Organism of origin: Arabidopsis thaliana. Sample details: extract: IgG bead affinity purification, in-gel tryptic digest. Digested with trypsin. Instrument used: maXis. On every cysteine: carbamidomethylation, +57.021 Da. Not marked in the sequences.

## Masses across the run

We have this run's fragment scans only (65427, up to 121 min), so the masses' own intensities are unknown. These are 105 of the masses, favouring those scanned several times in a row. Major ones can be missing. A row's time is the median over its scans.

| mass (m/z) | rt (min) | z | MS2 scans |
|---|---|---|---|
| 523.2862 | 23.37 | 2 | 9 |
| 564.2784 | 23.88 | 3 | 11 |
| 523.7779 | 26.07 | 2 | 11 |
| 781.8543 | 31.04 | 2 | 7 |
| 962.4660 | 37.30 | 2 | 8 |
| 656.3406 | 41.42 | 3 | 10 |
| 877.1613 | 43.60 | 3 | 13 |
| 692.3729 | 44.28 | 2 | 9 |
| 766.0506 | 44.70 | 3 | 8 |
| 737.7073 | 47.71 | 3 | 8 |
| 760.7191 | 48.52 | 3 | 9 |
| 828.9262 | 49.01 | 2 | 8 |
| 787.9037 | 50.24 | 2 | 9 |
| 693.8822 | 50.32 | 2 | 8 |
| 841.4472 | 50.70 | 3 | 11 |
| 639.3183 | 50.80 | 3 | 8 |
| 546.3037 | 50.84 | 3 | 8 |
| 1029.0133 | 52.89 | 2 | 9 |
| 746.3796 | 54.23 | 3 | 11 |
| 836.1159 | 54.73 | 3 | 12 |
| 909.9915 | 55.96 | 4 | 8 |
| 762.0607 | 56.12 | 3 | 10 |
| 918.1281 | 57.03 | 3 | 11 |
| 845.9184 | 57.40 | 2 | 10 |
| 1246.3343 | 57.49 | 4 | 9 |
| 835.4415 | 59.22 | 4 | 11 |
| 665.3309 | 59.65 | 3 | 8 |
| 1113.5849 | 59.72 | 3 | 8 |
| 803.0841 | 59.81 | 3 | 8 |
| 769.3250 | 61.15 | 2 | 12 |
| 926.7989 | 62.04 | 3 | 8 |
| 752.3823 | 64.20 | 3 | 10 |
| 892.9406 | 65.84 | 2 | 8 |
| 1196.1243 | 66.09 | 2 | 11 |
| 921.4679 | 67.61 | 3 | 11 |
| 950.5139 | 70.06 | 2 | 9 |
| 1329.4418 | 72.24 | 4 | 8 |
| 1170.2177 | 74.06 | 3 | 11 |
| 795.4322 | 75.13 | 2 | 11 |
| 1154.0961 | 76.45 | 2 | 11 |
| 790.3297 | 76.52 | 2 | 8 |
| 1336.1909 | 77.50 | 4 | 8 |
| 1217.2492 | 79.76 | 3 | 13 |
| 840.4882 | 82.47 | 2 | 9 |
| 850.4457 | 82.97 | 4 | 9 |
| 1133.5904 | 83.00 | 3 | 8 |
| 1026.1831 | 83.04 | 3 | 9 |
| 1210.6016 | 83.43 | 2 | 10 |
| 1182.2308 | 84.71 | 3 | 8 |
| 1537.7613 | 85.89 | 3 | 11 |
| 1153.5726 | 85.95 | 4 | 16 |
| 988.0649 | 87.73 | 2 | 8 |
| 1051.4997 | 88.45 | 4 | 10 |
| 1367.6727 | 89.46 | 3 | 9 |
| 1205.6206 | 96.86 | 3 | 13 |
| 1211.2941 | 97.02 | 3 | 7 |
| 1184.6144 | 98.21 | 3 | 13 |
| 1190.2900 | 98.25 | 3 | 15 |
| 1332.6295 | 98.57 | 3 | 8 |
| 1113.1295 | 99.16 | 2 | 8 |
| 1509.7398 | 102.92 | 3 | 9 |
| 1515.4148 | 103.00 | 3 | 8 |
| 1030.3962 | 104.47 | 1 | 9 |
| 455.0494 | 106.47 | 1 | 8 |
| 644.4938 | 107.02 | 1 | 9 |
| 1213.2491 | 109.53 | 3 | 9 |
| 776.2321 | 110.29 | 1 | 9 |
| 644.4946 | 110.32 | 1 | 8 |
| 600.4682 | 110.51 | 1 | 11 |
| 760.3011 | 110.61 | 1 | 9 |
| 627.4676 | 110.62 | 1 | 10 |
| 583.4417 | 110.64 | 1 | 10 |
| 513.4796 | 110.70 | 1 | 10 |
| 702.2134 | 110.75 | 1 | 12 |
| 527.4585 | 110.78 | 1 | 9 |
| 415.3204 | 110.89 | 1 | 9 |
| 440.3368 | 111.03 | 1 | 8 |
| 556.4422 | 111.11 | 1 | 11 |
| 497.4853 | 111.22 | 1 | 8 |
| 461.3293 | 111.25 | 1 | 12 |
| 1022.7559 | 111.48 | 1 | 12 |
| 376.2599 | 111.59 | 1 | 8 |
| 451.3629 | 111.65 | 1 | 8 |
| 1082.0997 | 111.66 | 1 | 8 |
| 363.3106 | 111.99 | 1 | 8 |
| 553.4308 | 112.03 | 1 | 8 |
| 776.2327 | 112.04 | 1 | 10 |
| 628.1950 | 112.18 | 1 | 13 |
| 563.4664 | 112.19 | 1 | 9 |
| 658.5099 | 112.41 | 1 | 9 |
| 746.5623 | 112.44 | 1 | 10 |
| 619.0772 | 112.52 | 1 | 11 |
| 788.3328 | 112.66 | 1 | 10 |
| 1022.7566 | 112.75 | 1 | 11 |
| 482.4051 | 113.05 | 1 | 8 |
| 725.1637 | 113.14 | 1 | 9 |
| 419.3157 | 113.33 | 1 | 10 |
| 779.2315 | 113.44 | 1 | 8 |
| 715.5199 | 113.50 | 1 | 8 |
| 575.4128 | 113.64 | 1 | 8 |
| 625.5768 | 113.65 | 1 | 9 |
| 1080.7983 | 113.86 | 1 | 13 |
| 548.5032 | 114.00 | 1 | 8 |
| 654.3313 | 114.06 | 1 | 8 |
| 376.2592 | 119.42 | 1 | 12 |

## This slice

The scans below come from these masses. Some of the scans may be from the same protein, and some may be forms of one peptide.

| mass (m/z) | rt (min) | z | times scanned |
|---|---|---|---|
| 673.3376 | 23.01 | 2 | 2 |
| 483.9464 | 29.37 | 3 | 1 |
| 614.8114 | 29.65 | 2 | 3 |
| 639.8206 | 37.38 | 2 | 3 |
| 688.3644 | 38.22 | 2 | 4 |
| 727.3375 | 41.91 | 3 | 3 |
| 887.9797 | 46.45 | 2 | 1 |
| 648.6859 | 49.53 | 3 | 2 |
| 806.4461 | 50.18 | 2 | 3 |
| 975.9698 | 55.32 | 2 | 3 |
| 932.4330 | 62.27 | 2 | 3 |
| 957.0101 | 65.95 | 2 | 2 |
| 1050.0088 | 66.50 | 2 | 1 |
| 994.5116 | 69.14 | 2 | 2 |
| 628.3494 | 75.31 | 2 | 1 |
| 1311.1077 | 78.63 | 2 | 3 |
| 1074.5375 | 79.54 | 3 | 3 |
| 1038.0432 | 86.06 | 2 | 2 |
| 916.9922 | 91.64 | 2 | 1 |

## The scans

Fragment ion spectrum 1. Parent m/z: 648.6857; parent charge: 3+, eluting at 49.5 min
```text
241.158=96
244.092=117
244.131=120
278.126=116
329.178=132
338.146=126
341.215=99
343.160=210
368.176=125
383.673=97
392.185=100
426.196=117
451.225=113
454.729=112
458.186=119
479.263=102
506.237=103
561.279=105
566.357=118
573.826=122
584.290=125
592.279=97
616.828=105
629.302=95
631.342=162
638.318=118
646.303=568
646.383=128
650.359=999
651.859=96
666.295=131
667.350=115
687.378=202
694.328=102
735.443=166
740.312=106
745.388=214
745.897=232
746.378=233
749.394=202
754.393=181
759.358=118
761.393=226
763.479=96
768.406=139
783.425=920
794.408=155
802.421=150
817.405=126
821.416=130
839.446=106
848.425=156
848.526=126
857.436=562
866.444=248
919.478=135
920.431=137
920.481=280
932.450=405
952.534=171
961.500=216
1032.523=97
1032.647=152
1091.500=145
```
Proposed sequence: VLQNDIDLLHPPAELEK
ID confidence: 90%
Lower-ranked matches: none
Protein: 40S ribosomal protein S27 (AXX17_At5g46440, A0A178UDN6)
Matched peaks:
```text
241.158=96 "?"
244.092=117 "?"
244.131=120 "?"
278.126=116 "?"
329.178=132 "?"
338.146=126 "?"
341.215=99 "b3"
343.160=210 "int. NDI"
368.176=125 "?"
383.673=97 "?"
392.185=100 "?"
426.196=117 "?"
451.225=113 "?"
454.729=112 "?"
458.186=119 "int. NDID"
479.263=102 "int. DLLH"
506.237=103 "?"
561.279=105 "?"
566.357=118 "?"
573.826=122 "y10 2+"
584.290=125 "?"
592.279=97 "?"
616.828=105 "?"
629.302=95 "?"
631.342=162 "y11 2+"
638.318=118 "?"
646.303=568 "?"
646.383=128 "?"
650.359=999 "?"
651.859=96 "?"
666.295=131 "?"
667.350=115 "?"
687.378=202 "?"
694.328=102 "?"
735.443=166 "?"
740.312=106 "?"
745.388=214 "y13 2+"
745.897=232 "?"
746.378=233 "?"
749.394=202 "?"
754.393=181 "?"
759.358=118 "?"
761.393=226 "?"
763.479=96 "?"
768.406=139 "?"
783.425=920 "y7"
794.408=155 "?"
802.421=150 "y14 2+"
817.405=126 "?"
821.416=130 "?"
839.446=106 "?"
848.425=156 "?"
848.526=126 "?"
857.436=562 "y15-H2O 2+"
866.444=248 "y15 2+"
919.478=135 "?"
920.431=137 "?"
920.481=280 "y8"
932.450=405 "?"
952.534=171 "?"
961.500=216 "?"
1032.523=97 "?"
1032.647=152 "?"
1091.500=145 "?"
```

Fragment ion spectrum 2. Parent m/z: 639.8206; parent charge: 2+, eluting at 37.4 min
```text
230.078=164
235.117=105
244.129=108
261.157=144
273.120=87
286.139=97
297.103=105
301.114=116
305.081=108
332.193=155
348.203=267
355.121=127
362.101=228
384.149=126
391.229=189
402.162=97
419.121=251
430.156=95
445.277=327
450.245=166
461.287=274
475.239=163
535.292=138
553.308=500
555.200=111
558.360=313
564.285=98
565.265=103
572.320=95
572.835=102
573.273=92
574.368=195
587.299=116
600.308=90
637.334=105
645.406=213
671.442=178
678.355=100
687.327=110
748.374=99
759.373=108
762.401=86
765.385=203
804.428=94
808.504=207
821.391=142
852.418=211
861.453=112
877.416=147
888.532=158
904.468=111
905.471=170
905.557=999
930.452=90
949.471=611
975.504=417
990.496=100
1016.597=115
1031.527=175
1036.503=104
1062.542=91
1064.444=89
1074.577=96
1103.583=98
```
Proposed sequence: LSEPSSLDFQR
ID confidence: 99%
Lower-ranked matches: none
Protein: tRNA (guanosine(18)-2'-O)-methyltransferase TARBP1 (TRM3, F4JP86)
Matched peaks:
```text
230.078=164 "?"
235.117=105 "?"
244.129=108 "?"
261.157=144 "?"
273.120=87 "?"
286.139=97 "?"
297.103=105 "?"
301.114=116 "?"
305.081=108 "?"
332.193=155 "?"
348.203=267 "?"
355.121=127 "?"
362.101=228 "?"
384.149=126 "?"
391.229=189 "?"
402.162=97 "?"
419.121=251 "?"
430.156=95 "?"
445.277=327 "?"
450.245=166 "y3"
461.287=274 "?"
475.239=163 "y8 2+"
535.292=138 "?"
553.308=500 "?"
555.200=111 "?"
558.360=313 "?"
564.285=98 "?"
565.265=103 "?"
572.320=95 "?"
572.835=102 "?"
573.273=92 "?"
574.368=195 "?"
587.299=116 "?"
600.308=90 "?"
637.334=105 "?"
645.406=213 "?"
671.442=178 "?"
678.355=100 "y5"
687.327=110 "?"
748.374=99 "?"
759.373=108 "?"
762.401=86 "?"
765.385=203 "y6"
804.428=94 "?"
808.504=207 "?"
821.391=142 "?"
852.418=211 "y7"
861.453=112 "?"
877.416=147 "?"
888.532=158 "?"
904.468=111 "?"
905.471=170 "?"
905.557=999 "?"
930.452=90 "?"
949.471=611 "y8"
975.504=417 "?"
990.496=100 "?"
1016.597=115 "?"
1031.527=175 "?"
1036.503=104 "?"
1062.542=91 "?"
1064.444=89 "?"
1074.577=96 "?"
1103.583=98 "?"
```

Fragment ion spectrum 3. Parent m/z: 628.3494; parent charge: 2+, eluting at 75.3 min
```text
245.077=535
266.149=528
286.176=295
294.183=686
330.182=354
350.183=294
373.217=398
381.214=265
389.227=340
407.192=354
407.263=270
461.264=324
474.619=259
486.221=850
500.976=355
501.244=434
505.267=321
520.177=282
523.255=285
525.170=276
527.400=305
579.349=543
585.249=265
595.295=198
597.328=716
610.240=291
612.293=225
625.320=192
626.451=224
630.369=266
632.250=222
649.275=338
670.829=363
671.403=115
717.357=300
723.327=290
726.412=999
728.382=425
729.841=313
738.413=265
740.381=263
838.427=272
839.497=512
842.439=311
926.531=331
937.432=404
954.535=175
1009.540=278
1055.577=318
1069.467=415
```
Proposed sequence: SLESLFATLFK
ID confidence: 99%
Lower-ranked matches: none
Protein: DUF7812 domain-containing protein (At4g27510, A0A178UVU6)
Matched peaks:
```text
245.077=535 "?"
266.149=528 "?"
286.176=295 "int. ATL"
294.183=686 "y2"
330.182=354 "?"
350.183=294 "?"
373.217=398 "?"
381.214=265 "?"
389.227=340 "?"
407.192=354 "?"
407.263=270 "y3"
461.264=324 "?"
474.619=259 "?"
486.221=850 "?"
500.976=355 "?"
501.244=434 "?"
505.267=321 "?"
520.177=282 "?"
523.255=285 "?"
525.170=276 "?"
527.400=305 "?"
579.349=543 "y5"
585.249=265 "?"
595.295=198 "?"
597.328=716 "?"
610.240=291 "?"
612.293=225 "?"
625.320=192 "?"
626.451=224 "?"
630.369=266 "?"
632.250=222 "?"
649.275=338 "?"
670.829=363 "?"
671.403=115 "?"
717.357=300 "?"
723.327=290 "?"
726.412=999 "y6"
728.382=425 "?"
729.841=313 "?"
738.413=265 "?"
740.381=263 "?"
838.427=272 "?"
839.497=512 "y7"
842.439=311 "?"
926.531=331 "y8"
937.432=404 "?"
954.535=175 "?"
1009.540=278 "?"
1055.577=318 "y9"
1069.467=415 "?"
```

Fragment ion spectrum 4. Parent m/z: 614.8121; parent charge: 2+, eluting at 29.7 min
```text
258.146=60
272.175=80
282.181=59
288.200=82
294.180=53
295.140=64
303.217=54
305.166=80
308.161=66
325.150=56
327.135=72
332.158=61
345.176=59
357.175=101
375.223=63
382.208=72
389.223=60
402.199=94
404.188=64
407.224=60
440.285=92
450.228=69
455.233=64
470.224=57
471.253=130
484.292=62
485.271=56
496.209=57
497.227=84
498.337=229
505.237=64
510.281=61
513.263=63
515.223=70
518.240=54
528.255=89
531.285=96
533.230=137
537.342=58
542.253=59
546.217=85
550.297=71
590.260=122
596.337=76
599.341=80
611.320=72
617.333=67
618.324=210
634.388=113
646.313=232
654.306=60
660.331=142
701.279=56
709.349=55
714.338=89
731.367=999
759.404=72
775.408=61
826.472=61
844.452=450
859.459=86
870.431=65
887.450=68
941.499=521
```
Proposed sequence: ADTPIAENEIR
ID confidence: 99%
Lower-ranked matches: none
Protein: T20H2.2 protein (T20H2.2, Q9LNU5)
Matched peaks:
```text
258.146=60 "?"
272.175=80 "?"
282.181=59 "int. PIA"
288.200=82 "y2"
294.180=53 "?"
295.140=64 "?"
303.217=54 "?"
305.166=80 "?"
308.161=66 "?"
325.150=56 "?"
327.135=72 "?"
332.158=61 "?"
345.176=59 "?"
357.175=101 "y6-H2O 2+"
375.223=63 "?"
382.208=72 "?"
389.223=60 "?"
402.199=94 "?"
404.188=64 "?"
407.224=60 "?"
440.285=92 "?"
450.228=69 "?"
455.233=64 "?"
470.224=57 "?"
471.253=130 "y8 2+"
484.292=62 "?"
485.271=56 "?"
496.209=57 "?"
497.227=84 "?"
498.337=229 "?"
505.237=64 "?"
510.281=61 "?"
513.263=63 "y9-NH3 2+"
515.223=70 "?"
518.240=54 "?"
528.255=89 "?"
531.285=96 "y4"
533.230=137 "?"
537.342=58 "?"
542.253=59 "?"
546.217=85 "?"
550.297=71 "?"
590.260=122 "?"
596.337=76 "?"
599.341=80 "?"
611.320=72 "?"
617.333=67 "?"
618.324=210 "?"
634.388=113 "?"
646.313=232 "?"
654.306=60 "int. PIAENE"
660.331=142 "y5"
701.279=56 "?"
709.349=55 "?"
714.338=89 "y6-NH3"
731.367=999 "y6"
759.404=72 "?"
775.408=61 "?"
826.472=61 "?"
844.452=450 "y7"
859.459=86 "?"
870.431=65 "?"
887.450=68 "?"
941.499=521 "y8"
```

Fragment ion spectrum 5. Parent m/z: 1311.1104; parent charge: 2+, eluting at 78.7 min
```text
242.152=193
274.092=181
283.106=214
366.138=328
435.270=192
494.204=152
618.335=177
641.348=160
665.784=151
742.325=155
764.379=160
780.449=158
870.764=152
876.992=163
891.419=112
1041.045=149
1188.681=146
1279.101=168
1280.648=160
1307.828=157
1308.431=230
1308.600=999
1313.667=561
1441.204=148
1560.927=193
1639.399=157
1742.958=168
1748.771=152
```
Proposed sequence: no reliable match

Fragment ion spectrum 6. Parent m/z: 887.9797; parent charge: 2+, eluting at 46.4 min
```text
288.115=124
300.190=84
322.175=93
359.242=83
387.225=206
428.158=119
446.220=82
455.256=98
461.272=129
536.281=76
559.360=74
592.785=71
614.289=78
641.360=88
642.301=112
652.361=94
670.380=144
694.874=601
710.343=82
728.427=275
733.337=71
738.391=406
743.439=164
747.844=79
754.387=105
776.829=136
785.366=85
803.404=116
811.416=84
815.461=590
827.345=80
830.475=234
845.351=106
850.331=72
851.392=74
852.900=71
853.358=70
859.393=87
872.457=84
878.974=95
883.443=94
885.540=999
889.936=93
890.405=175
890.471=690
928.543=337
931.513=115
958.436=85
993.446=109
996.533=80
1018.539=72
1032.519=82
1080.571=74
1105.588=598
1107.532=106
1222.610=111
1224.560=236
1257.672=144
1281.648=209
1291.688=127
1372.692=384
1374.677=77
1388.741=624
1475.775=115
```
Proposed sequence: SVLSPSVSSTSPSSLLAR
ID confidence: 99%
Lower-ranked matches: none
Protein: Aconitate hydratase 3, mitochondrial (ACO3, Q9SIB9)
Matched peaks:
```text
288.115=124 "?"
300.190=84 "b3"
322.175=93 "?"
359.242=83 "y3"
387.225=206 "b4"
428.158=119 "?"
446.220=82 "?"
455.256=98 "?"
461.272=129 "?"
536.281=76 "?"
559.360=74 "y5"
592.785=71 "?"
614.289=78 "?"
641.360=88 "?"
642.301=112 "?"
652.361=94 "b7-H2O"
670.380=144 "b7"
694.874=601 "y14 2+"
710.343=82 "?"
728.427=275 "?"
733.337=71 "?"
738.391=406 "y15 2+"
743.439=164 "y7"
747.844=79 "?"
754.387=105 "?"
776.829=136 "?"
785.366=85 "?"
803.404=116 "?"
811.416=84 "?"
815.461=590 "?"
827.345=80 "?"
830.475=234 "y8"
845.351=106 "?"
850.331=72 "?"
851.392=74 "?"
852.900=71 "?"
853.358=70 "?"
859.393=87 "?"
872.457=84 "?"
878.974=95 "precursor-H2O 2+"
883.443=94 "?"
885.540=999 "?"
889.936=93 "?"
890.405=175 "?"
890.471=690 "?"
928.543=337 "?"
931.513=115 "?"
958.436=85 "?"
993.446=109 "?"
996.533=80 "?"
1018.539=72 "?"
1032.519=82 "b11"
1080.571=74 "?"
1105.588=598 "y11"
1107.532=106 "?"
1222.610=111 "?"
1224.560=236 "?"
1257.672=144 "?"
1281.648=209 "?"
1291.688=127 "y13"
1372.692=384 "?"
1374.677=77 "?"
1388.741=624 "y14"
1475.775=115 "y15"
```

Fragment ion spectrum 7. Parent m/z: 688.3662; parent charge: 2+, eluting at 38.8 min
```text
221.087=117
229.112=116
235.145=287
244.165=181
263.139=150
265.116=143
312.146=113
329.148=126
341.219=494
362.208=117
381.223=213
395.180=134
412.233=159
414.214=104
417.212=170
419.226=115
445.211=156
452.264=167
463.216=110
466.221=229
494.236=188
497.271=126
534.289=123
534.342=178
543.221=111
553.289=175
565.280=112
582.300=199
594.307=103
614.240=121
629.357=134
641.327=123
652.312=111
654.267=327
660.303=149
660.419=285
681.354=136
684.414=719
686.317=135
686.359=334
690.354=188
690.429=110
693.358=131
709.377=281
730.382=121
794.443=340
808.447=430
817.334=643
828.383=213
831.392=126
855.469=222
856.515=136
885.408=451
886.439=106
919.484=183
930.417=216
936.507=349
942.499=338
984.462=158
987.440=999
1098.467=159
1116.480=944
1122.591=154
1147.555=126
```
Proposed sequence: GPVWQVAWAHPK
ID confidence: 90%
Lower-ranked matches: none
Protein: Protein transport protein SEC13 homolog A (SEC13A, Q9SRI1)
Matched peaks:
```text
221.087=117 "?"
229.112=116 "?"
235.145=287 "?"
244.165=181 "y2"
263.139=150 "?"
265.116=143 "?"
312.146=113 "?"
329.148=126 "?"
341.219=494 "?"
362.208=117 "?"
381.223=213 "y3"
395.180=134 "?"
412.233=159 "?"
414.214=104 "?"
417.212=170 "?"
419.226=115 "?"
445.211=156 "?"
452.264=167 "y4"
463.216=110 "?"
466.221=229 "?"
494.236=188 "?"
497.271=126 "?"
534.289=123 "?"
534.342=178 "?"
543.221=111 "?"
553.289=175 "y9-NH3 2+"
565.280=112 "?"
582.300=199 "?"
594.307=103 "?"
614.240=121 "?"
629.357=134 "?"
641.327=123 "?"
652.312=111 "?"
654.267=327 "?"
660.303=149 "?"
660.419=285 "?"
681.354=136 "?"
684.414=719 "?"
686.317=135 "?"
686.359=334 "?"
690.354=188 "?"
690.429=110 "?"
693.358=131 "?"
709.377=281 "y6"
730.382=121 "?"
794.443=340 "?"
808.447=430 "y7"
817.334=643 "?"
828.383=213 "?"
831.392=126 "?"
855.469=222 "?"
856.515=136 "?"
885.408=451 "?"
886.439=106 "?"
919.484=183 "y8-NH3"
930.417=216 "?"
936.507=349 "y8"
942.499=338 "?"
984.462=158 "?"
987.440=999 "?"
1098.467=159 "?"
1116.480=944 "?"
1122.591=154 "y9"
1147.555=126 "?"
```

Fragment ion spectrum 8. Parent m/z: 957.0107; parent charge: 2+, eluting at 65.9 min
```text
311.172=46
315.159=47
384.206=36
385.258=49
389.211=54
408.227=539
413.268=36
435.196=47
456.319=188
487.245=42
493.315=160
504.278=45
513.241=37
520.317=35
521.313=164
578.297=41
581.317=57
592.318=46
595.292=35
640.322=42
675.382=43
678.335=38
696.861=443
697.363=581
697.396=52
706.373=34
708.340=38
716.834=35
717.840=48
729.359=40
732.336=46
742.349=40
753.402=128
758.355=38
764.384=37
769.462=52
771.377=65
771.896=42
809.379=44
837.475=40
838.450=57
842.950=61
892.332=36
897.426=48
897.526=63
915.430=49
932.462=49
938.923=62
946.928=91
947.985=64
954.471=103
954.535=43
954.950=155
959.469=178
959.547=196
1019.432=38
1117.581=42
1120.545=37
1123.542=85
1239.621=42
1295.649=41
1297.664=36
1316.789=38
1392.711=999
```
Proposed sequence: FLFIPGPEDAGPSTVLPR
ID confidence: 90%
Lower-ranked matches: none
Protein: DNA polymerase epsilon subunit B (DPB2, Q500V9)
Matched peaks:
```text
311.172=46 "?"
315.159=47 "?"
384.206=36 "?"
385.258=49 "y3"
389.211=54 "?"
408.227=539 "b3"
413.268=36 "?"
435.196=47 "?"
456.319=188 "?"
487.245=42 "?"
493.315=160 "a4"
504.278=45 "?"
513.241=37 "?"
520.317=35 "?"
521.313=164 "b4"
578.297=41 "?"
581.317=57 "?"
592.318=46 "?"
595.292=35 "?"
640.322=42 "?"
675.382=43 "b6"
678.335=38 "?"
696.861=443 "y14 2+"
697.363=581 "y14 2+ M+1"
697.396=52 "?"
706.373=34 "?"
708.340=38 "?"
716.834=35 "?"
717.840=48 "?"
729.359=40 "?"
732.336=46 "?"
742.349=40 "?"
753.402=128 "y15 2+"
758.355=38 "?"
764.384=37 "?"
769.462=52 "y7"
771.377=65 "?"
771.896=42 "?"
809.379=44 "?"
837.475=40 "?"
838.450=57 "?"
842.950=61 "?"
892.332=36 "?"
897.426=48 "?"
897.526=63 "y9"
915.430=49 "?"
932.462=49 "?"
938.923=62 "?"
946.928=91 "?"
947.985=64 "?"
954.471=103 "?"
954.535=43 "?"
954.950=155 "?"
959.469=178 "?"
959.547=196 "?"
1019.432=38 "?"
1117.581=42 "?"
1120.545=37 "?"
1123.542=85 "?"
1239.621=42 "?"
1295.649=41 "y13"
1297.664=36 "?"
1316.789=38 "?"
1392.711=999 "y14"
```

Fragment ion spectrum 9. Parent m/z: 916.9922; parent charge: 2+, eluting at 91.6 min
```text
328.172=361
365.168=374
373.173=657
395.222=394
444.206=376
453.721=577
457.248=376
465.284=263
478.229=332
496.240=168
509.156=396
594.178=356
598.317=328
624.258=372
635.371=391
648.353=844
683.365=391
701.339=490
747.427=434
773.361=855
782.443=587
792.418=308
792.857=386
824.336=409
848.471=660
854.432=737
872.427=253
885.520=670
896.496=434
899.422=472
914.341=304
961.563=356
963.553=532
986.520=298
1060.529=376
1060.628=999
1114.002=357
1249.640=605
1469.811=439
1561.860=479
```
Proposed sequence: N(deam)GVTATDLVLTVTQMLR
ID confidence: 95%
Lower-ranked matches: none
Protein: Aconitate hydratase 3, mitochondrial (ACO3, Q9SIB9)
Matched peaks:
```text
328.172=361 "?"
365.168=374 "?"
373.173=657 "b4"
395.222=394 "?"
444.206=376 "b5"
453.721=577 "?"
457.248=376 "?"
465.284=263 "?"
478.229=332 "?"
496.240=168 "?"
509.156=396 "?"
594.178=356 "?"
598.317=328 "?"
624.258=372 "?"
635.371=391 "?"
648.353=844 "y5"
683.365=391 "?"
701.339=490 "?"
747.427=434 "y6"
773.361=855 "b8"
782.443=587 "?"
792.418=308 "?"
792.857=386 "?"
824.336=409 "?"
848.471=660 "y7"
854.432=737 "b9-H2O"
872.427=253 "b9"
885.520=670 "?"
896.496=434 "?"
899.422=472 "?"
914.341=304 "?"
961.563=356 "y8"
963.553=532 "?"
986.520=298 "?"
1060.529=376 "?"
1060.628=999 "y9"
1114.002=357 "?"
1249.640=605 "?"
1469.811=439 "?"
1561.860=479 "y14"
```

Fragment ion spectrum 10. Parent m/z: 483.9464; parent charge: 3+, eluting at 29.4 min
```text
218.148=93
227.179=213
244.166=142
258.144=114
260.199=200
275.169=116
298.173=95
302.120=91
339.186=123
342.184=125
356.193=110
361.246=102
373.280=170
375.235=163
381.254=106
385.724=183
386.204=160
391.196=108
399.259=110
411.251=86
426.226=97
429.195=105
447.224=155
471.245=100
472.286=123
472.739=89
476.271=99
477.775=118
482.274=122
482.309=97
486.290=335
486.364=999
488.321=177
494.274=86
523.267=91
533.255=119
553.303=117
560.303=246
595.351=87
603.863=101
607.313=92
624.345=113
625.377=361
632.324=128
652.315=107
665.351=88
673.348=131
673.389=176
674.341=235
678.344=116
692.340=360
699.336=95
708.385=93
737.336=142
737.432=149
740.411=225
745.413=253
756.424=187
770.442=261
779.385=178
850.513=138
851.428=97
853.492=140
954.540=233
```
Proposed sequence: GKNPVTLDHLSLR
ID confidence: 99%
Lower-ranked matches: none
Protein: Small nuclear ribonucleoprotein SmD1a (SMD1A, Q9SSF1)
Matched peaks:
```text
218.148=93 "?"
227.179=213 "?"
244.166=142 "?"
258.144=114 "?"
260.199=200 "?"
275.169=116 "?"
298.173=95 "?"
302.120=91 "?"
339.186=123 "?"
342.184=125 "?"
356.193=110 "?"
361.246=102 "?"
373.280=170 "?"
375.235=163 "y3"
381.254=106 "?"
385.724=183 "?"
386.204=160 "?"
391.196=108 "?"
399.259=110 "?"
411.251=86 "?"
426.226=97 "?"
429.195=105 "?"
447.224=155 "?"
471.245=100 "?"
472.286=123 "?"
472.739=89 "?"
476.271=99 "?"
477.775=118 "y8 2+"
482.274=122 "?"
482.309=97 "?"
486.290=335 "?"
486.364=999 "?"
488.321=177 "y4"
494.274=86 "?"
523.267=91 "?"
533.255=119 "?"
553.303=117 "?"
560.303=246 "?"
595.351=87 "?"
603.863=101 "?"
607.313=92 "?"
624.345=113 "y11-NH3 2+"
625.377=361 "y5"
632.324=128 "?"
652.315=107 "?"
665.351=88 "?"
673.348=131 "?"
673.389=176 "?"
674.341=235 "?"
678.344=116 "?"
692.340=360 "?"
699.336=95 "?"
708.385=93 "?"
737.336=142 "?"
737.432=149 "?"
740.411=225 "y6"
745.413=253 "?"
756.424=187 "?"
770.442=261 "?"
779.385=178 "?"
850.513=138 "?"
851.428=97 "?"
853.492=140 "y7"
954.540=233 "y8"
```

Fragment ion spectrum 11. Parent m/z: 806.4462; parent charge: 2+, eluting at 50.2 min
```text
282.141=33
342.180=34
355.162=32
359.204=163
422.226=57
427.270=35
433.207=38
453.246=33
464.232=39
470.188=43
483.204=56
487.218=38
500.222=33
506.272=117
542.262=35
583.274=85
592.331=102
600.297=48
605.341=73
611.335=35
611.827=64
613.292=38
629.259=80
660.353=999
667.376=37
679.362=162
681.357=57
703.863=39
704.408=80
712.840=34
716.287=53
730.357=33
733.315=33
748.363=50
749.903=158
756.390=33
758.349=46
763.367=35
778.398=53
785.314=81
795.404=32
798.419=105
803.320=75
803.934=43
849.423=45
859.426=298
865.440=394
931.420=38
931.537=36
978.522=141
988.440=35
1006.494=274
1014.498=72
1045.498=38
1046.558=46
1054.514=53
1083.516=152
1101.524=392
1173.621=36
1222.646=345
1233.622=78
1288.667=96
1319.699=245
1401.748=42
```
Proposed sequence: IPINQDNIVVFPSR
ID confidence: 90%
Lower-ranked matches: none
Protein: Methionine S-methyltransferase (MMT1, Q9LTB2)
Matched peaks:
```text
282.141=33 "?"
342.180=34 "y3-NH3"
355.162=32 "?"
359.204=163 "y3"
422.226=57 "?"
427.270=35 "?"
433.207=38 "?"
453.246=33 "?"
464.232=39 "?"
470.188=43 "?"
483.204=56 "?"
487.218=38 "?"
500.222=33 "?"
506.272=117 "y4"
542.262=35 "?"
583.274=85 "?"
592.331=102 "?"
600.297=48 "?"
605.341=73 "y5"
611.335=35 "?"
611.827=64 "?"
613.292=38 "?"
629.259=80 "?"
660.353=999 "?"
667.376=37 "?"
679.362=162 "?"
681.357=57 "b6"
703.863=39 "?"
704.408=80 "y6"
712.840=34 "?"
716.287=53 "?"
730.357=33 "?"
733.315=33 "?"
748.363=50 "?"
749.903=158 "y13 2+"
756.390=33 "?"
758.349=46 "?"
763.367=35 "?"
778.398=53 "?"
785.314=81 "?"
795.404=32 "b7"
798.419=105 "?"
803.320=75 "?"
803.934=43 "?"
849.423=45 "?"
859.426=298 "?"
865.440=394 "?"
931.420=38 "?"
931.537=36 "y8"
978.522=141 "?"
988.440=35 "?"
1006.494=274 "?"
1014.498=72 "?"
1045.498=38 "?"
1046.558=46 "y9"
1054.514=53 "?"
1083.516=152 "?"
1101.524=392 "?"
1173.621=36 "?"
1222.646=345 "?"
1233.622=78 "?"
1288.667=96 "y11"
1319.699=245 "?"
1401.748=42 "y12"
```

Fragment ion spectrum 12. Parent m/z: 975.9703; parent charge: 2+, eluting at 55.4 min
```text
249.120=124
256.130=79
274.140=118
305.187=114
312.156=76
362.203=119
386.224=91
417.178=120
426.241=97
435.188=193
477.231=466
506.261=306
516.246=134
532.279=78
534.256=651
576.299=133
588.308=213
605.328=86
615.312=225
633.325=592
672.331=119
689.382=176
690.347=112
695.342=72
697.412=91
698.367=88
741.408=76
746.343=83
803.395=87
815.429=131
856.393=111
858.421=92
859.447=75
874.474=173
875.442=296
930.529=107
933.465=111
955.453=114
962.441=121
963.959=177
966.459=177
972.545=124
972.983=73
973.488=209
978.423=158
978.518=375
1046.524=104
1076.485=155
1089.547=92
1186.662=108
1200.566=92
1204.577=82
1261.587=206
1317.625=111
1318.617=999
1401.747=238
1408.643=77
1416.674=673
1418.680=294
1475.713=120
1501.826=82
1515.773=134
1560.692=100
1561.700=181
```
Proposed sequence: TFADVVGGDDVGEIVN(deam)GGTK
ID confidence: 99%
Lower-ranked matches: none
Protein: Uncharacterized protein At5g16550 (MQK4.29, Q94EY7)
Matched peaks:
```text
249.120=124 "b2"
256.130=79 "?"
274.140=118 "?"
305.187=114 "y3"
312.156=76 "?"
362.203=119 "y4"
386.224=91 "?"
417.178=120 "b4-H2O"
426.241=97 "?"
435.188=193 "b4"
477.231=466 "y5"
506.261=306 "a5"
516.246=134 "b5-H2O"
532.279=78 "?"
534.256=651 "b5"
576.299=133 "y6"
588.308=213 "?"
605.328=86 "a6"
615.312=225 "b6-H2O"
633.325=592 "b6"
672.331=119 "b7-H2O"
689.382=176 "y7"
690.347=112 "b7"
695.342=72 "?"
697.412=91 "?"
698.367=88 "?"
741.408=76 "?"
746.343=83 "?"
803.395=87 "?"
815.429=131 "?"
856.393=111 "?"
858.421=92 "y9-NH3"
859.447=75 "?"
874.474=173 "?"
875.442=296 "y9"
930.529=107 "?"
933.465=111 "?"
955.453=114 "?"
962.441=121 "?"
963.959=177 "?"
966.459=177 "?"
972.545=124 "?"
972.983=73 "?"
973.488=209 "?"
978.423=158 "?"
978.518=375 "?"
1046.524=104 "?"
1076.485=155 "b11"
1089.547=92 "y11"
1186.662=108 "?"
1200.566=92 "?"
1204.577=82 "y12"
1261.587=206 "y13"
1317.625=111 "?"
1318.617=999 "y14"
1401.747=238 "?"
1408.643=77 "?"
1416.674=673 "?"
1418.680=294 "?"
1475.713=120 "?"
1501.826=82 "?"
1515.773=134 "?"
1560.692=100 "?"
1561.700=181 "?"
```

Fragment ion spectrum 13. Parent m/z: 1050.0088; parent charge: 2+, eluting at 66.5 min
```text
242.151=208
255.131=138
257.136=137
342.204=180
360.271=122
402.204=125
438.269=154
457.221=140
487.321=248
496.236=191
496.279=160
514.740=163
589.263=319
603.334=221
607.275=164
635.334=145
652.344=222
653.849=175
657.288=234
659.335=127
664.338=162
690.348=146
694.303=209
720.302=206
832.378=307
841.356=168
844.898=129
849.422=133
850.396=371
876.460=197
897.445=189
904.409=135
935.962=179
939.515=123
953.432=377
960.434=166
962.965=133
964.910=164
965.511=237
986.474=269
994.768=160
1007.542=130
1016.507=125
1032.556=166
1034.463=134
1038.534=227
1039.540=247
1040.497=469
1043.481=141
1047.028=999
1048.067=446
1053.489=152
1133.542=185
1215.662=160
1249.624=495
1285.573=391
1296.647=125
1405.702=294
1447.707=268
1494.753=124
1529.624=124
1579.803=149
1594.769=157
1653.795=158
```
Proposed sequence: SSLDGFSGVDTQTMWQLVK
ID confidence: 90%
Lower-ranked matches: none
Protein: tRNA (guanosine(18)-2'-O)-methyltransferase TARBP1 (TRM3, F4JP86)
Matched peaks:
```text
242.151=208 "?"
255.131=138 "?"
257.136=137 "?"
342.204=180 "?"
360.271=122 "?"
402.204=125 "?"
438.269=154 "?"
457.221=140 "?"
487.321=248 "y4"
496.236=191 "?"
496.279=160 "?"
514.740=163 "?"
589.263=319 "b6-H2O"
603.334=221 "?"
607.275=164 "b6"
635.334=145 "?"
652.344=222 "?"
653.849=175 "?"
657.288=234 "?"
659.335=127 "?"
664.338=162 "?"
690.348=146 "?"
694.303=209 "b7"
720.302=206 "?"
832.378=307 "b9-H2O"
841.356=168 "?"
844.898=129 "?"
849.422=133 "?"
850.396=371 "b9"
876.460=197 "?"
897.445=189 "y16-H2O 2+"
904.409=135 "?"
935.962=179 "?"
939.515=123 "?"
953.432=377 "?"
960.434=166 "?"
962.965=133 "y17 2+"
964.910=164 "?"
965.511=237 "?"
986.474=269 "?"
994.768=160 "?"
1007.542=130 "?"
1016.507=125 "y8-NH3"
1032.556=166 "?"
1034.463=134 "?"
1038.534=227 "?"
1039.540=247 "?"
1040.497=469 "?"
1043.481=141 "?"
1047.028=999 "?"
1048.067=446 "?"
1053.489=152 "?"
1133.542=185 "?"
1215.662=160 "?"
1249.624=495 "y10"
1285.573=391 "?"
1296.647=125 "?"
1405.702=294 "y12"
1447.707=268 "?"
1494.753=124 "?"
1529.624=124 "?"
1579.803=149 "?"
1594.769=157 "?"
1653.795=158 "?"
```

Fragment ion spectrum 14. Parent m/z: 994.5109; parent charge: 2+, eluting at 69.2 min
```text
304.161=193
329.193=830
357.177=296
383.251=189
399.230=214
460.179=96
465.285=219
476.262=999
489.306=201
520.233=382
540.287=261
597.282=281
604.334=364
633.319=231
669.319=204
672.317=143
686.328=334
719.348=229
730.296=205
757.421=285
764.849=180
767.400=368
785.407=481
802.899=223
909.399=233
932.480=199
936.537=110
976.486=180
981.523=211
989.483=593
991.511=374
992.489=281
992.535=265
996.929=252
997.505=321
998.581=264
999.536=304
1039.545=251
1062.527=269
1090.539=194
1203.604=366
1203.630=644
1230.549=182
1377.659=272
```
Proposed sequence: ASLDDLAVLTGAEVISEER
ID confidence: 90%
Lower-ranked matches: none
Protein: Chaperonin CPN60-like 2, mitochondrial (At3g13860, Q93ZM7)
Matched peaks:
```text
304.161=193 "y2"
329.193=830 "?"
357.177=296 "int. GAEV"
383.251=189 "?"
399.230=214 "?"
460.179=96 "?"
465.285=219 "?"
476.262=999 "?"
489.306=201 "?"
520.233=382 "y4"
540.287=261 "?"
597.282=281 "b6-H2O"
604.334=364 "?"
633.319=231 "y5"
669.319=204 "?"
672.317=143 "?"
686.328=334 "b7"
719.348=229 "?"
730.296=205 "?"
757.421=285 "?"
764.849=180 "?"
767.400=368 "b8-H2O"
785.407=481 "b8"
802.899=223 "?"
909.399=233 "?"
932.480=199 "y8"
936.537=110 "?"
976.486=180 "?"
981.523=211 "b10-H2O"
989.483=593 "y9"
991.511=374 "?"
992.489=281 "?"
992.535=265 "?"
996.929=252 "?"
997.505=321 "?"
998.581=264 "?"
999.536=304 "b10"
1039.545=251 "?"
1062.527=269 "?"
1090.539=194 "y10"
1203.604=366 "?"
1203.630=644 "y11"
1230.549=182 "?"
1377.659=272 "?"
```

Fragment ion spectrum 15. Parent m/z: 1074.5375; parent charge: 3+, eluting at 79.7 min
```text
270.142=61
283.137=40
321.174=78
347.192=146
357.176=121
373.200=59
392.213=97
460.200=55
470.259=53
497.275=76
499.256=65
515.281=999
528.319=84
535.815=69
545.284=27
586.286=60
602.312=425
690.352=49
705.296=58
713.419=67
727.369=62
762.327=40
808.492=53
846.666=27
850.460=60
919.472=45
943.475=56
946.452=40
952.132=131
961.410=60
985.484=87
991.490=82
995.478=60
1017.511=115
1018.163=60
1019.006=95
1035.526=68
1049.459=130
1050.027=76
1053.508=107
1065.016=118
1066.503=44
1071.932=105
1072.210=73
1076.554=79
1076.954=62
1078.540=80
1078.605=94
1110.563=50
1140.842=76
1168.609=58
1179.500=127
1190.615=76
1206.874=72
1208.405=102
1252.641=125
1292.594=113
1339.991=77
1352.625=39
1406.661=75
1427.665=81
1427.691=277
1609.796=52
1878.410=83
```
Proposed sequence: no peptide assigned

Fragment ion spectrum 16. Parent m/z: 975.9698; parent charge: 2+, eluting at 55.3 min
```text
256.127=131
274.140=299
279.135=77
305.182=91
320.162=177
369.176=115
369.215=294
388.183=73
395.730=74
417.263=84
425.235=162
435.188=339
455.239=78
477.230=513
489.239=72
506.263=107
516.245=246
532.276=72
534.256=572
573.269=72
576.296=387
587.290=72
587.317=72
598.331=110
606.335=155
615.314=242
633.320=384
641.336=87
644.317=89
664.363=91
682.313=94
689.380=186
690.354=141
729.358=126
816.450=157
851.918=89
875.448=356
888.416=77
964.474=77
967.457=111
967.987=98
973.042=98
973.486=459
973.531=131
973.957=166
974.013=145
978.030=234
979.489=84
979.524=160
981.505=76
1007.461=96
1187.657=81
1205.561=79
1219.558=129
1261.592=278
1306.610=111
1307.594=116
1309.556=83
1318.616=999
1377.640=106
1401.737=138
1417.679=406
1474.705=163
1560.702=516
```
The same precursor as scan 12 and at about the same time. Shared peaks include that scan's b7, y3, y5, y6, y7, y9, y13 and y14.
Proposed sequence: TFADVVGGDDVGEIVN(deam)GGTK
ID confidence: 90%
Lower-ranked matches: none
Protein: Uncharacterized protein At5g16550 (MQK4.29, Q94EY7)
Matched peaks:
```text
256.127=131 "?"
274.140=299 "?"
279.135=77 "?"
305.182=91 "y3"
320.162=177 "b3"
369.176=115 "?"
369.215=294 "?"
388.183=73 "?"
395.730=74 "?"
417.263=84 "?"
425.235=162 "?"
435.188=339 "b4"
455.239=78 "?"
477.230=513 "y5"
489.239=72 "?"
506.263=107 "a5"
516.245=246 "b5-H2O"
532.276=72 "?"
534.256=572 "b5"
573.269=72 "?"
576.296=387 "y6"
587.290=72 "?"
587.317=72 "?"
598.331=110 "?"
606.335=155 "?"
615.314=242 "b6-H2O"
633.320=384 "b6"
641.336=87 "?"
644.317=89 "?"
664.363=91 "?"
682.313=94 "?"
689.380=186 "y7"
690.354=141 "b7"
729.358=126 "b8-H2O"
816.450=157 "?"
851.918=89 "y18 2+"
875.448=356 "y9"
888.416=77 "?"
964.474=77 "?"
967.457=111 "precursor-NH3 2+"
967.987=98 "?"
973.042=98 "?"
973.486=459 "?"
973.531=131 "?"
973.957=166 "?"
974.013=145 "?"
978.030=234 "?"
979.489=84 "?"
979.524=160 "?"
981.505=76 "?"
1007.461=96 "?"
1187.657=81 "?"
1205.561=79 "?"
1219.558=129 "?"
1261.592=278 "y13"
1306.610=111 "?"
1307.594=116 "?"
1309.556=83 "?"
1318.616=999 "y14"
1377.640=106 "?"
1401.737=138 "?"
1417.679=406 "y15"
1474.705=163 "b15"
1560.702=516 "?"
```

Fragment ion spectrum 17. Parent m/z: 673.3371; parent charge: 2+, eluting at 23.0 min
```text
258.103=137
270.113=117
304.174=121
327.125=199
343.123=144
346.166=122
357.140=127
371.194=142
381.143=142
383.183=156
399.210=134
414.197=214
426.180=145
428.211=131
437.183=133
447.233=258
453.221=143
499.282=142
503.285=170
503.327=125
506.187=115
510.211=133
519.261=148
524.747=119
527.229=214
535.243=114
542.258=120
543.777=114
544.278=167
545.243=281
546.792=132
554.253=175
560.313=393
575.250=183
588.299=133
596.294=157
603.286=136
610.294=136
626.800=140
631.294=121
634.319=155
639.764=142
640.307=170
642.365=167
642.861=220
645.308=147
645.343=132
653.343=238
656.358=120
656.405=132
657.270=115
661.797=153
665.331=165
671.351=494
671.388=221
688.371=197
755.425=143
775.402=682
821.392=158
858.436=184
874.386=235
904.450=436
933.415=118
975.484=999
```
Proposed sequence: LEQAESQLANSR
ID confidence: 99%
Lower-ranked matches: none
Protein: COP9 signalosome complex subunit 5a (CSN5A, Q8LAZ7)
Matched peaks:
```text
258.103=137 "?"
270.113=117 "?"
304.174=121 "?"
327.125=199 "?"
343.123=144 "?"
346.166=122 "?"
357.140=127 "?"
371.194=142 "b3"
381.143=142 "?"
383.183=156 "?"
399.210=134 "?"
414.197=214 "?"
426.180=145 "?"
428.211=131 "?"
437.183=133 "?"
447.233=258 "y4"
453.221=143 "?"
499.282=142 "?"
503.285=170 "?"
503.327=125 "?"
506.187=115 "?"
510.211=133 "?"
519.261=148 "?"
524.747=119 "?"
527.229=214 "?"
535.243=114 "?"
542.258=120 "?"
543.777=114 "?"
544.278=167 "?"
545.243=281 "?"
546.792=132 "?"
554.253=175 "b5-NH3"
560.313=393 "y5"
575.250=183 "?"
588.299=133 "?"
596.294=157 "?"
603.286=136 "?"
610.294=136 "?"
626.800=140 "?"
631.294=121 "?"
634.319=155 "?"
639.764=142 "?"
640.307=170 "?"
642.365=167 "?"
642.861=220 "?"
645.308=147 "?"
645.343=132 "?"
653.343=238 "?"
656.358=120 "?"
656.405=132 "?"
657.270=115 "?"
661.797=153 "?"
665.331=165 "?"
671.351=494 "y6-NH3"
671.388=221 "?"
688.371=197 "y6"
755.425=143 "?"
775.402=682 "y7"
821.392=158 "?"
858.436=184 "?"
874.386=235 "?"
904.450=436 "y8"
933.415=118 "?"
975.484=999 "y9"
```

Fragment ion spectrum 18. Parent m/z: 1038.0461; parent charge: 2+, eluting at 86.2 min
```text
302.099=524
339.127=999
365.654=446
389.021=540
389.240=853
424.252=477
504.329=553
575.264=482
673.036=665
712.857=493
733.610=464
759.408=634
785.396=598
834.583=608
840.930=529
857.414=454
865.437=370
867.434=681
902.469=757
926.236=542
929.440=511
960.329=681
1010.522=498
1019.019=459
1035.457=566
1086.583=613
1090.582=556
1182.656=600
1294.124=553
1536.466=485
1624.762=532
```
Proposed sequence: unassigned

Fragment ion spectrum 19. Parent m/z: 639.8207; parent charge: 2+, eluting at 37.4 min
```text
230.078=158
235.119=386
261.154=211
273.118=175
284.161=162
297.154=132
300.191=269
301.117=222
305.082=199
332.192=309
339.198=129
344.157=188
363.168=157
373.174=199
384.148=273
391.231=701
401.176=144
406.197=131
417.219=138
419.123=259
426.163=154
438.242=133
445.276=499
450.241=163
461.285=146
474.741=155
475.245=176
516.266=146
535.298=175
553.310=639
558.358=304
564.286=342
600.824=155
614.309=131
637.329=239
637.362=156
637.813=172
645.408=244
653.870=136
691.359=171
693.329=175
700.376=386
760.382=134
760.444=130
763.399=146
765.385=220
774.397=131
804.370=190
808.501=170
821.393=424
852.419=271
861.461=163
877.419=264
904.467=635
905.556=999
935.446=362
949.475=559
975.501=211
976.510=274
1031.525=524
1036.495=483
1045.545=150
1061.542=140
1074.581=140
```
The same precursor as scan 2 and at about the same time. Shared peaks include that scan's y3, y6, y7, y8 and y8 2+.
Proposed sequence: LSEPSSLDFQR
ID confidence: 90%
Lower-ranked matches: none
Protein: tRNA (guanosine(18)-2'-O)-methyltransferase TARBP1 (TRM3, F4JP86)
Matched peaks:
```text
230.078=158 "?"
235.119=386 "?"
261.154=211 "?"
273.118=175 "?"
284.161=162 "?"
297.154=132 "?"
300.191=269 "?"
301.117=222 "?"
305.082=199 "?"
332.192=309 "?"
339.198=129 "?"
344.157=188 "?"
363.168=157 "?"
373.174=199 "?"
384.148=273 "?"
391.231=701 "?"
401.176=144 "?"
406.197=131 "?"
417.219=138 "?"
419.123=259 "?"
426.163=154 "?"
438.242=133 "?"
445.276=499 "?"
450.241=163 "y3"
461.285=146 "?"
474.741=155 "?"
475.245=176 "y8 2+"
516.266=146 "?"
535.298=175 "?"
553.310=639 "?"
558.358=304 "?"
564.286=342 "?"
600.824=155 "?"
614.309=131 "?"
637.329=239 "?"
637.362=156 "?"
637.813=172 "?"
645.408=244 "?"
653.870=136 "?"
691.359=171 "?"
693.329=175 "?"
700.376=386 "?"
760.382=134 "?"
760.444=130 "?"
763.399=146 "?"
765.385=220 "y6"
774.397=131 "?"
804.370=190 "?"
808.501=170 "?"
821.393=424 "?"
852.419=271 "y7"
861.461=163 "?"
877.419=264 "?"
904.467=635 "?"
905.556=999 "?"
935.446=362 "?"
949.475=559 "y8"
975.501=211 "?"
976.510=274 "?"
1031.525=524 "?"
1036.495=483 "?"
1045.545=150 "?"
1061.542=140 "?"
1074.581=140 "?"
```

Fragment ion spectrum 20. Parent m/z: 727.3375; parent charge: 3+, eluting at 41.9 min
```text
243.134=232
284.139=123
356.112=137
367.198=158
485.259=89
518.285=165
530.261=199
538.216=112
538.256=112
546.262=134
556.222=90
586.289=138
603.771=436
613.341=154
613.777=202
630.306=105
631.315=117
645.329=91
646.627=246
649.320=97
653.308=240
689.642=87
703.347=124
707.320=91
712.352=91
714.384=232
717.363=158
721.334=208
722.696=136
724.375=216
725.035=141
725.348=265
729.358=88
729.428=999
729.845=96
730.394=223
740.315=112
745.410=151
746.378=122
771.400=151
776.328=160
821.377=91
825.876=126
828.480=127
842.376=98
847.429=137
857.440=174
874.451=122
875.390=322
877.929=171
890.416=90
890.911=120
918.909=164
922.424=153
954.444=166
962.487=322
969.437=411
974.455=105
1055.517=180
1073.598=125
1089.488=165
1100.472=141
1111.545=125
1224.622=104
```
Proposed sequence: IETGHSDTIHDVVMDYYGK
ID confidence: 99%
Lower-ranked matches: none
Protein: Protein transport protein SEC13 homolog A (SEC13A, Q9SRI1)
Matched peaks:
```text
243.134=232 "b2"
284.139=123 "?"
356.112=137 "?"
367.198=158 "y3"
485.259=89 "?"
518.285=165 "?"
530.261=199 "y4"
538.216=112 "?"
538.256=112 "b5"
546.262=134 "b10 2+"
556.222=90 "?"
586.289=138 "?"
603.771=436 "b11 2+"
613.341=154 "?"
613.777=202 "y10 2+"
630.306=105 "?"
631.315=117 "?"
645.329=91 "?"
646.627=246 "y17 3+"
649.320=97 "?"
653.308=240 "b12 2+"
689.642=87 "y18 3+"
703.347=124 "?"
707.320=91 "?"
712.352=91 "?"
714.384=232 "?"
717.363=158 "?"
721.334=208 "precursor-H2O 3+"
722.696=136 "?"
724.375=216 "?"
725.035=141 "?"
725.348=265 "?"
729.358=88 "?"
729.428=999 "?"
729.845=96 "?"
730.394=223 "?"
740.315=112 "b7"
745.410=151 "?"
746.378=122 "?"
771.400=151 "?"
776.328=160 "y6"
821.377=91 "?"
825.876=126 "b15 2+"
828.480=127 "?"
842.376=98 "?"
847.429=137 "?"
857.440=174 "?"
874.451=122 "?"
875.390=322 "y7"
877.929=171 "?"
890.416=90 "y15 2+"
890.911=120 "y15 2+ M+1"
918.909=164 "y16 2+"
922.424=153 "?"
954.444=166 "b9"
962.487=322 "?"
969.437=411 "y17 2+"
974.455=105 "y8"
1055.517=180 "?"
1073.598=125 "?"
1089.488=165 "y9"
1100.472=141 "?"
1111.545=125 "?"
1224.622=104 "?"
```

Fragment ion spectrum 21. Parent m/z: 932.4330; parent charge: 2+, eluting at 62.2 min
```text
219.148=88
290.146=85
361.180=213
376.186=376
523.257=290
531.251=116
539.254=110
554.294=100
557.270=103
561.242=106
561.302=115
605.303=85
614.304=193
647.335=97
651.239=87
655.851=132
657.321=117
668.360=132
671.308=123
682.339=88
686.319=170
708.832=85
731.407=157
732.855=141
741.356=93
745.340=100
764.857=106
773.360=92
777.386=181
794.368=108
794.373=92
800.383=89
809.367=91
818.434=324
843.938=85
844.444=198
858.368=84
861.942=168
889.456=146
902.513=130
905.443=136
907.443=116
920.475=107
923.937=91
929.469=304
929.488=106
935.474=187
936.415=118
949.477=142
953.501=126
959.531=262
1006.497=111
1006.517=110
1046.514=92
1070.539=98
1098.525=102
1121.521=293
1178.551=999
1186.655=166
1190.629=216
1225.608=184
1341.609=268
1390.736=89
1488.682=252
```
Proposed sequence: FVEFYGN(deam)GMSGLSLADR
ID confidence: 99%
Lower-ranked matches: none
Protein: Aconitate hydratase 3, mitochondrial (ACO3, Q9SIB9)
Matched peaks:
```text
219.148=88 "a2"
290.146=85 "y2"
361.180=213 "y3"
376.186=376 "b3"
523.257=290 "b4"
531.251=116 "?"
539.254=110 "int. VEFY"
554.294=100 "?"
557.270=103 "?"
561.242=106 "?"
561.302=115 "y5"
605.303=85 "?"
614.304=193 "?"
647.335=97 "?"
651.239=87 "?"
655.851=132 "?"
657.321=117 "?"
668.360=132 "?"
671.308=123 "y13 2+"
682.339=88 "?"
686.319=170 "b5"
708.832=85 "?"
731.407=157 "y7"
732.855=141 "?"
741.356=93 "?"
745.340=100 "?"
764.857=106 "?"
773.360=92 "?"
777.386=181 "?"
794.368=108 "?"
794.373=92 "?"
800.383=89 "?"
809.367=91 "y15 2+"
818.434=324 "y8"
843.938=85 "?"
844.444=198 "?"
858.368=84 "b7"
861.942=168 "?"
889.456=146 "?"
902.513=130 "?"
905.443=136 "?"
907.443=116 "?"
920.475=107 "?"
923.937=91 "?"
929.469=304 "?"
929.488=106 "?"
935.474=187 "?"
936.415=118 "?"
949.477=142 "y9"
953.501=126 "?"
959.531=262 "?"
1006.497=111 "y10"
1006.517=110 "?"
1046.514=92 "?"
1070.539=98 "?"
1098.525=102 "?"
1121.521=293 "y11"
1178.551=999 "y12"
1186.655=166 "?"
1190.629=216 "?"
1225.608=184 "?"
1341.609=268 "y13"
1390.736=89 "?"
1488.682=252 "y14"
```

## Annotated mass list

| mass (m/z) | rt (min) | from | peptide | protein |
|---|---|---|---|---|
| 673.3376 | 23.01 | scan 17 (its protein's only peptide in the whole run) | LEQAESQLANSR | CSN5A (rests on one peptide) |
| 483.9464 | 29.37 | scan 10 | GKNPVTLDHLSLR | SMD1A |
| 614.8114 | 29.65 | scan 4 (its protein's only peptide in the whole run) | ADTPIAENEIR | T20H2.2 (rests on one peptide) |
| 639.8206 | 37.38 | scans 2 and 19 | LSEPSSLDFQR | TRM3 |
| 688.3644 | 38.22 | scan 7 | GPVWQVAWAHPK | SEC13A |
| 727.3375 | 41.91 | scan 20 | IETGHSDTIHDVVMDYYGK | SEC13A |
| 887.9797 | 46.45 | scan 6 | SVLSPSVSSTSPSSLLAR | ACO3 |
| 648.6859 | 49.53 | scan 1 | VLQNDIDLLHPPAELEK | 40S ribosomal protein S27 (A0A178UDN6) |
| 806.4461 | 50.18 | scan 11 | IPINQDNIVVFPSR | MMT1 |
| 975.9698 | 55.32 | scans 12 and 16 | TFADVVGGDDVGEIVN(deam)GGTK | MQK4.29 |
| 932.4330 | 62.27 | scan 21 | FVEFYGN(deam)GMSGLSLADR | ACO3 |
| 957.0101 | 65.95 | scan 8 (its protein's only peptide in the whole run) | FLFIPGPEDAGPSTVLPR | DPB2 (rests on one peptide) |
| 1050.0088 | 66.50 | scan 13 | SSLDGFSGVDTQTMWQLVK | TRM3 |
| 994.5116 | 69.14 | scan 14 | ASLDDLAVLTGAEVISEER | At3g13860 |
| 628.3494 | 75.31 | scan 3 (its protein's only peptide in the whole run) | SLESLFATLFK | DUF7812 domain-containing protein (A0A178UVU6) (rests on one peptide) |
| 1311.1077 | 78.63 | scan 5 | unknown | - |
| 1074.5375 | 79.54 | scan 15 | unknown | - |
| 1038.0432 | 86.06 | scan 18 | unknown | - |
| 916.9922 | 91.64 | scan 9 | N(deam)GVTATDLVLTVTQMLR | ACO3 |

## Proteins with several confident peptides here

- Scans 2, 13 and 19: 2 peptides of tRNA (guanosine(18)-2'-O)-methyltransferase TARBP1 (TRM3, F4JP86). These scans cover residues 1122-1140 and 1610-1620 of its 1828 residues.
- Scans 6, 9 and 21: 3 peptides of Aconitate hydratase 3, mitochondrial (ACO3, Q9SIB9). These scans cover residues 29-46, 349-365 and 373-389 of its 990 residues.
- Scans 7 and 20: 2 peptides of Protein transport protein SEC13 homolog A (SEC13A, Q9SRI1). These scans cover residues 6-24 and 57-68 of its 302 residues.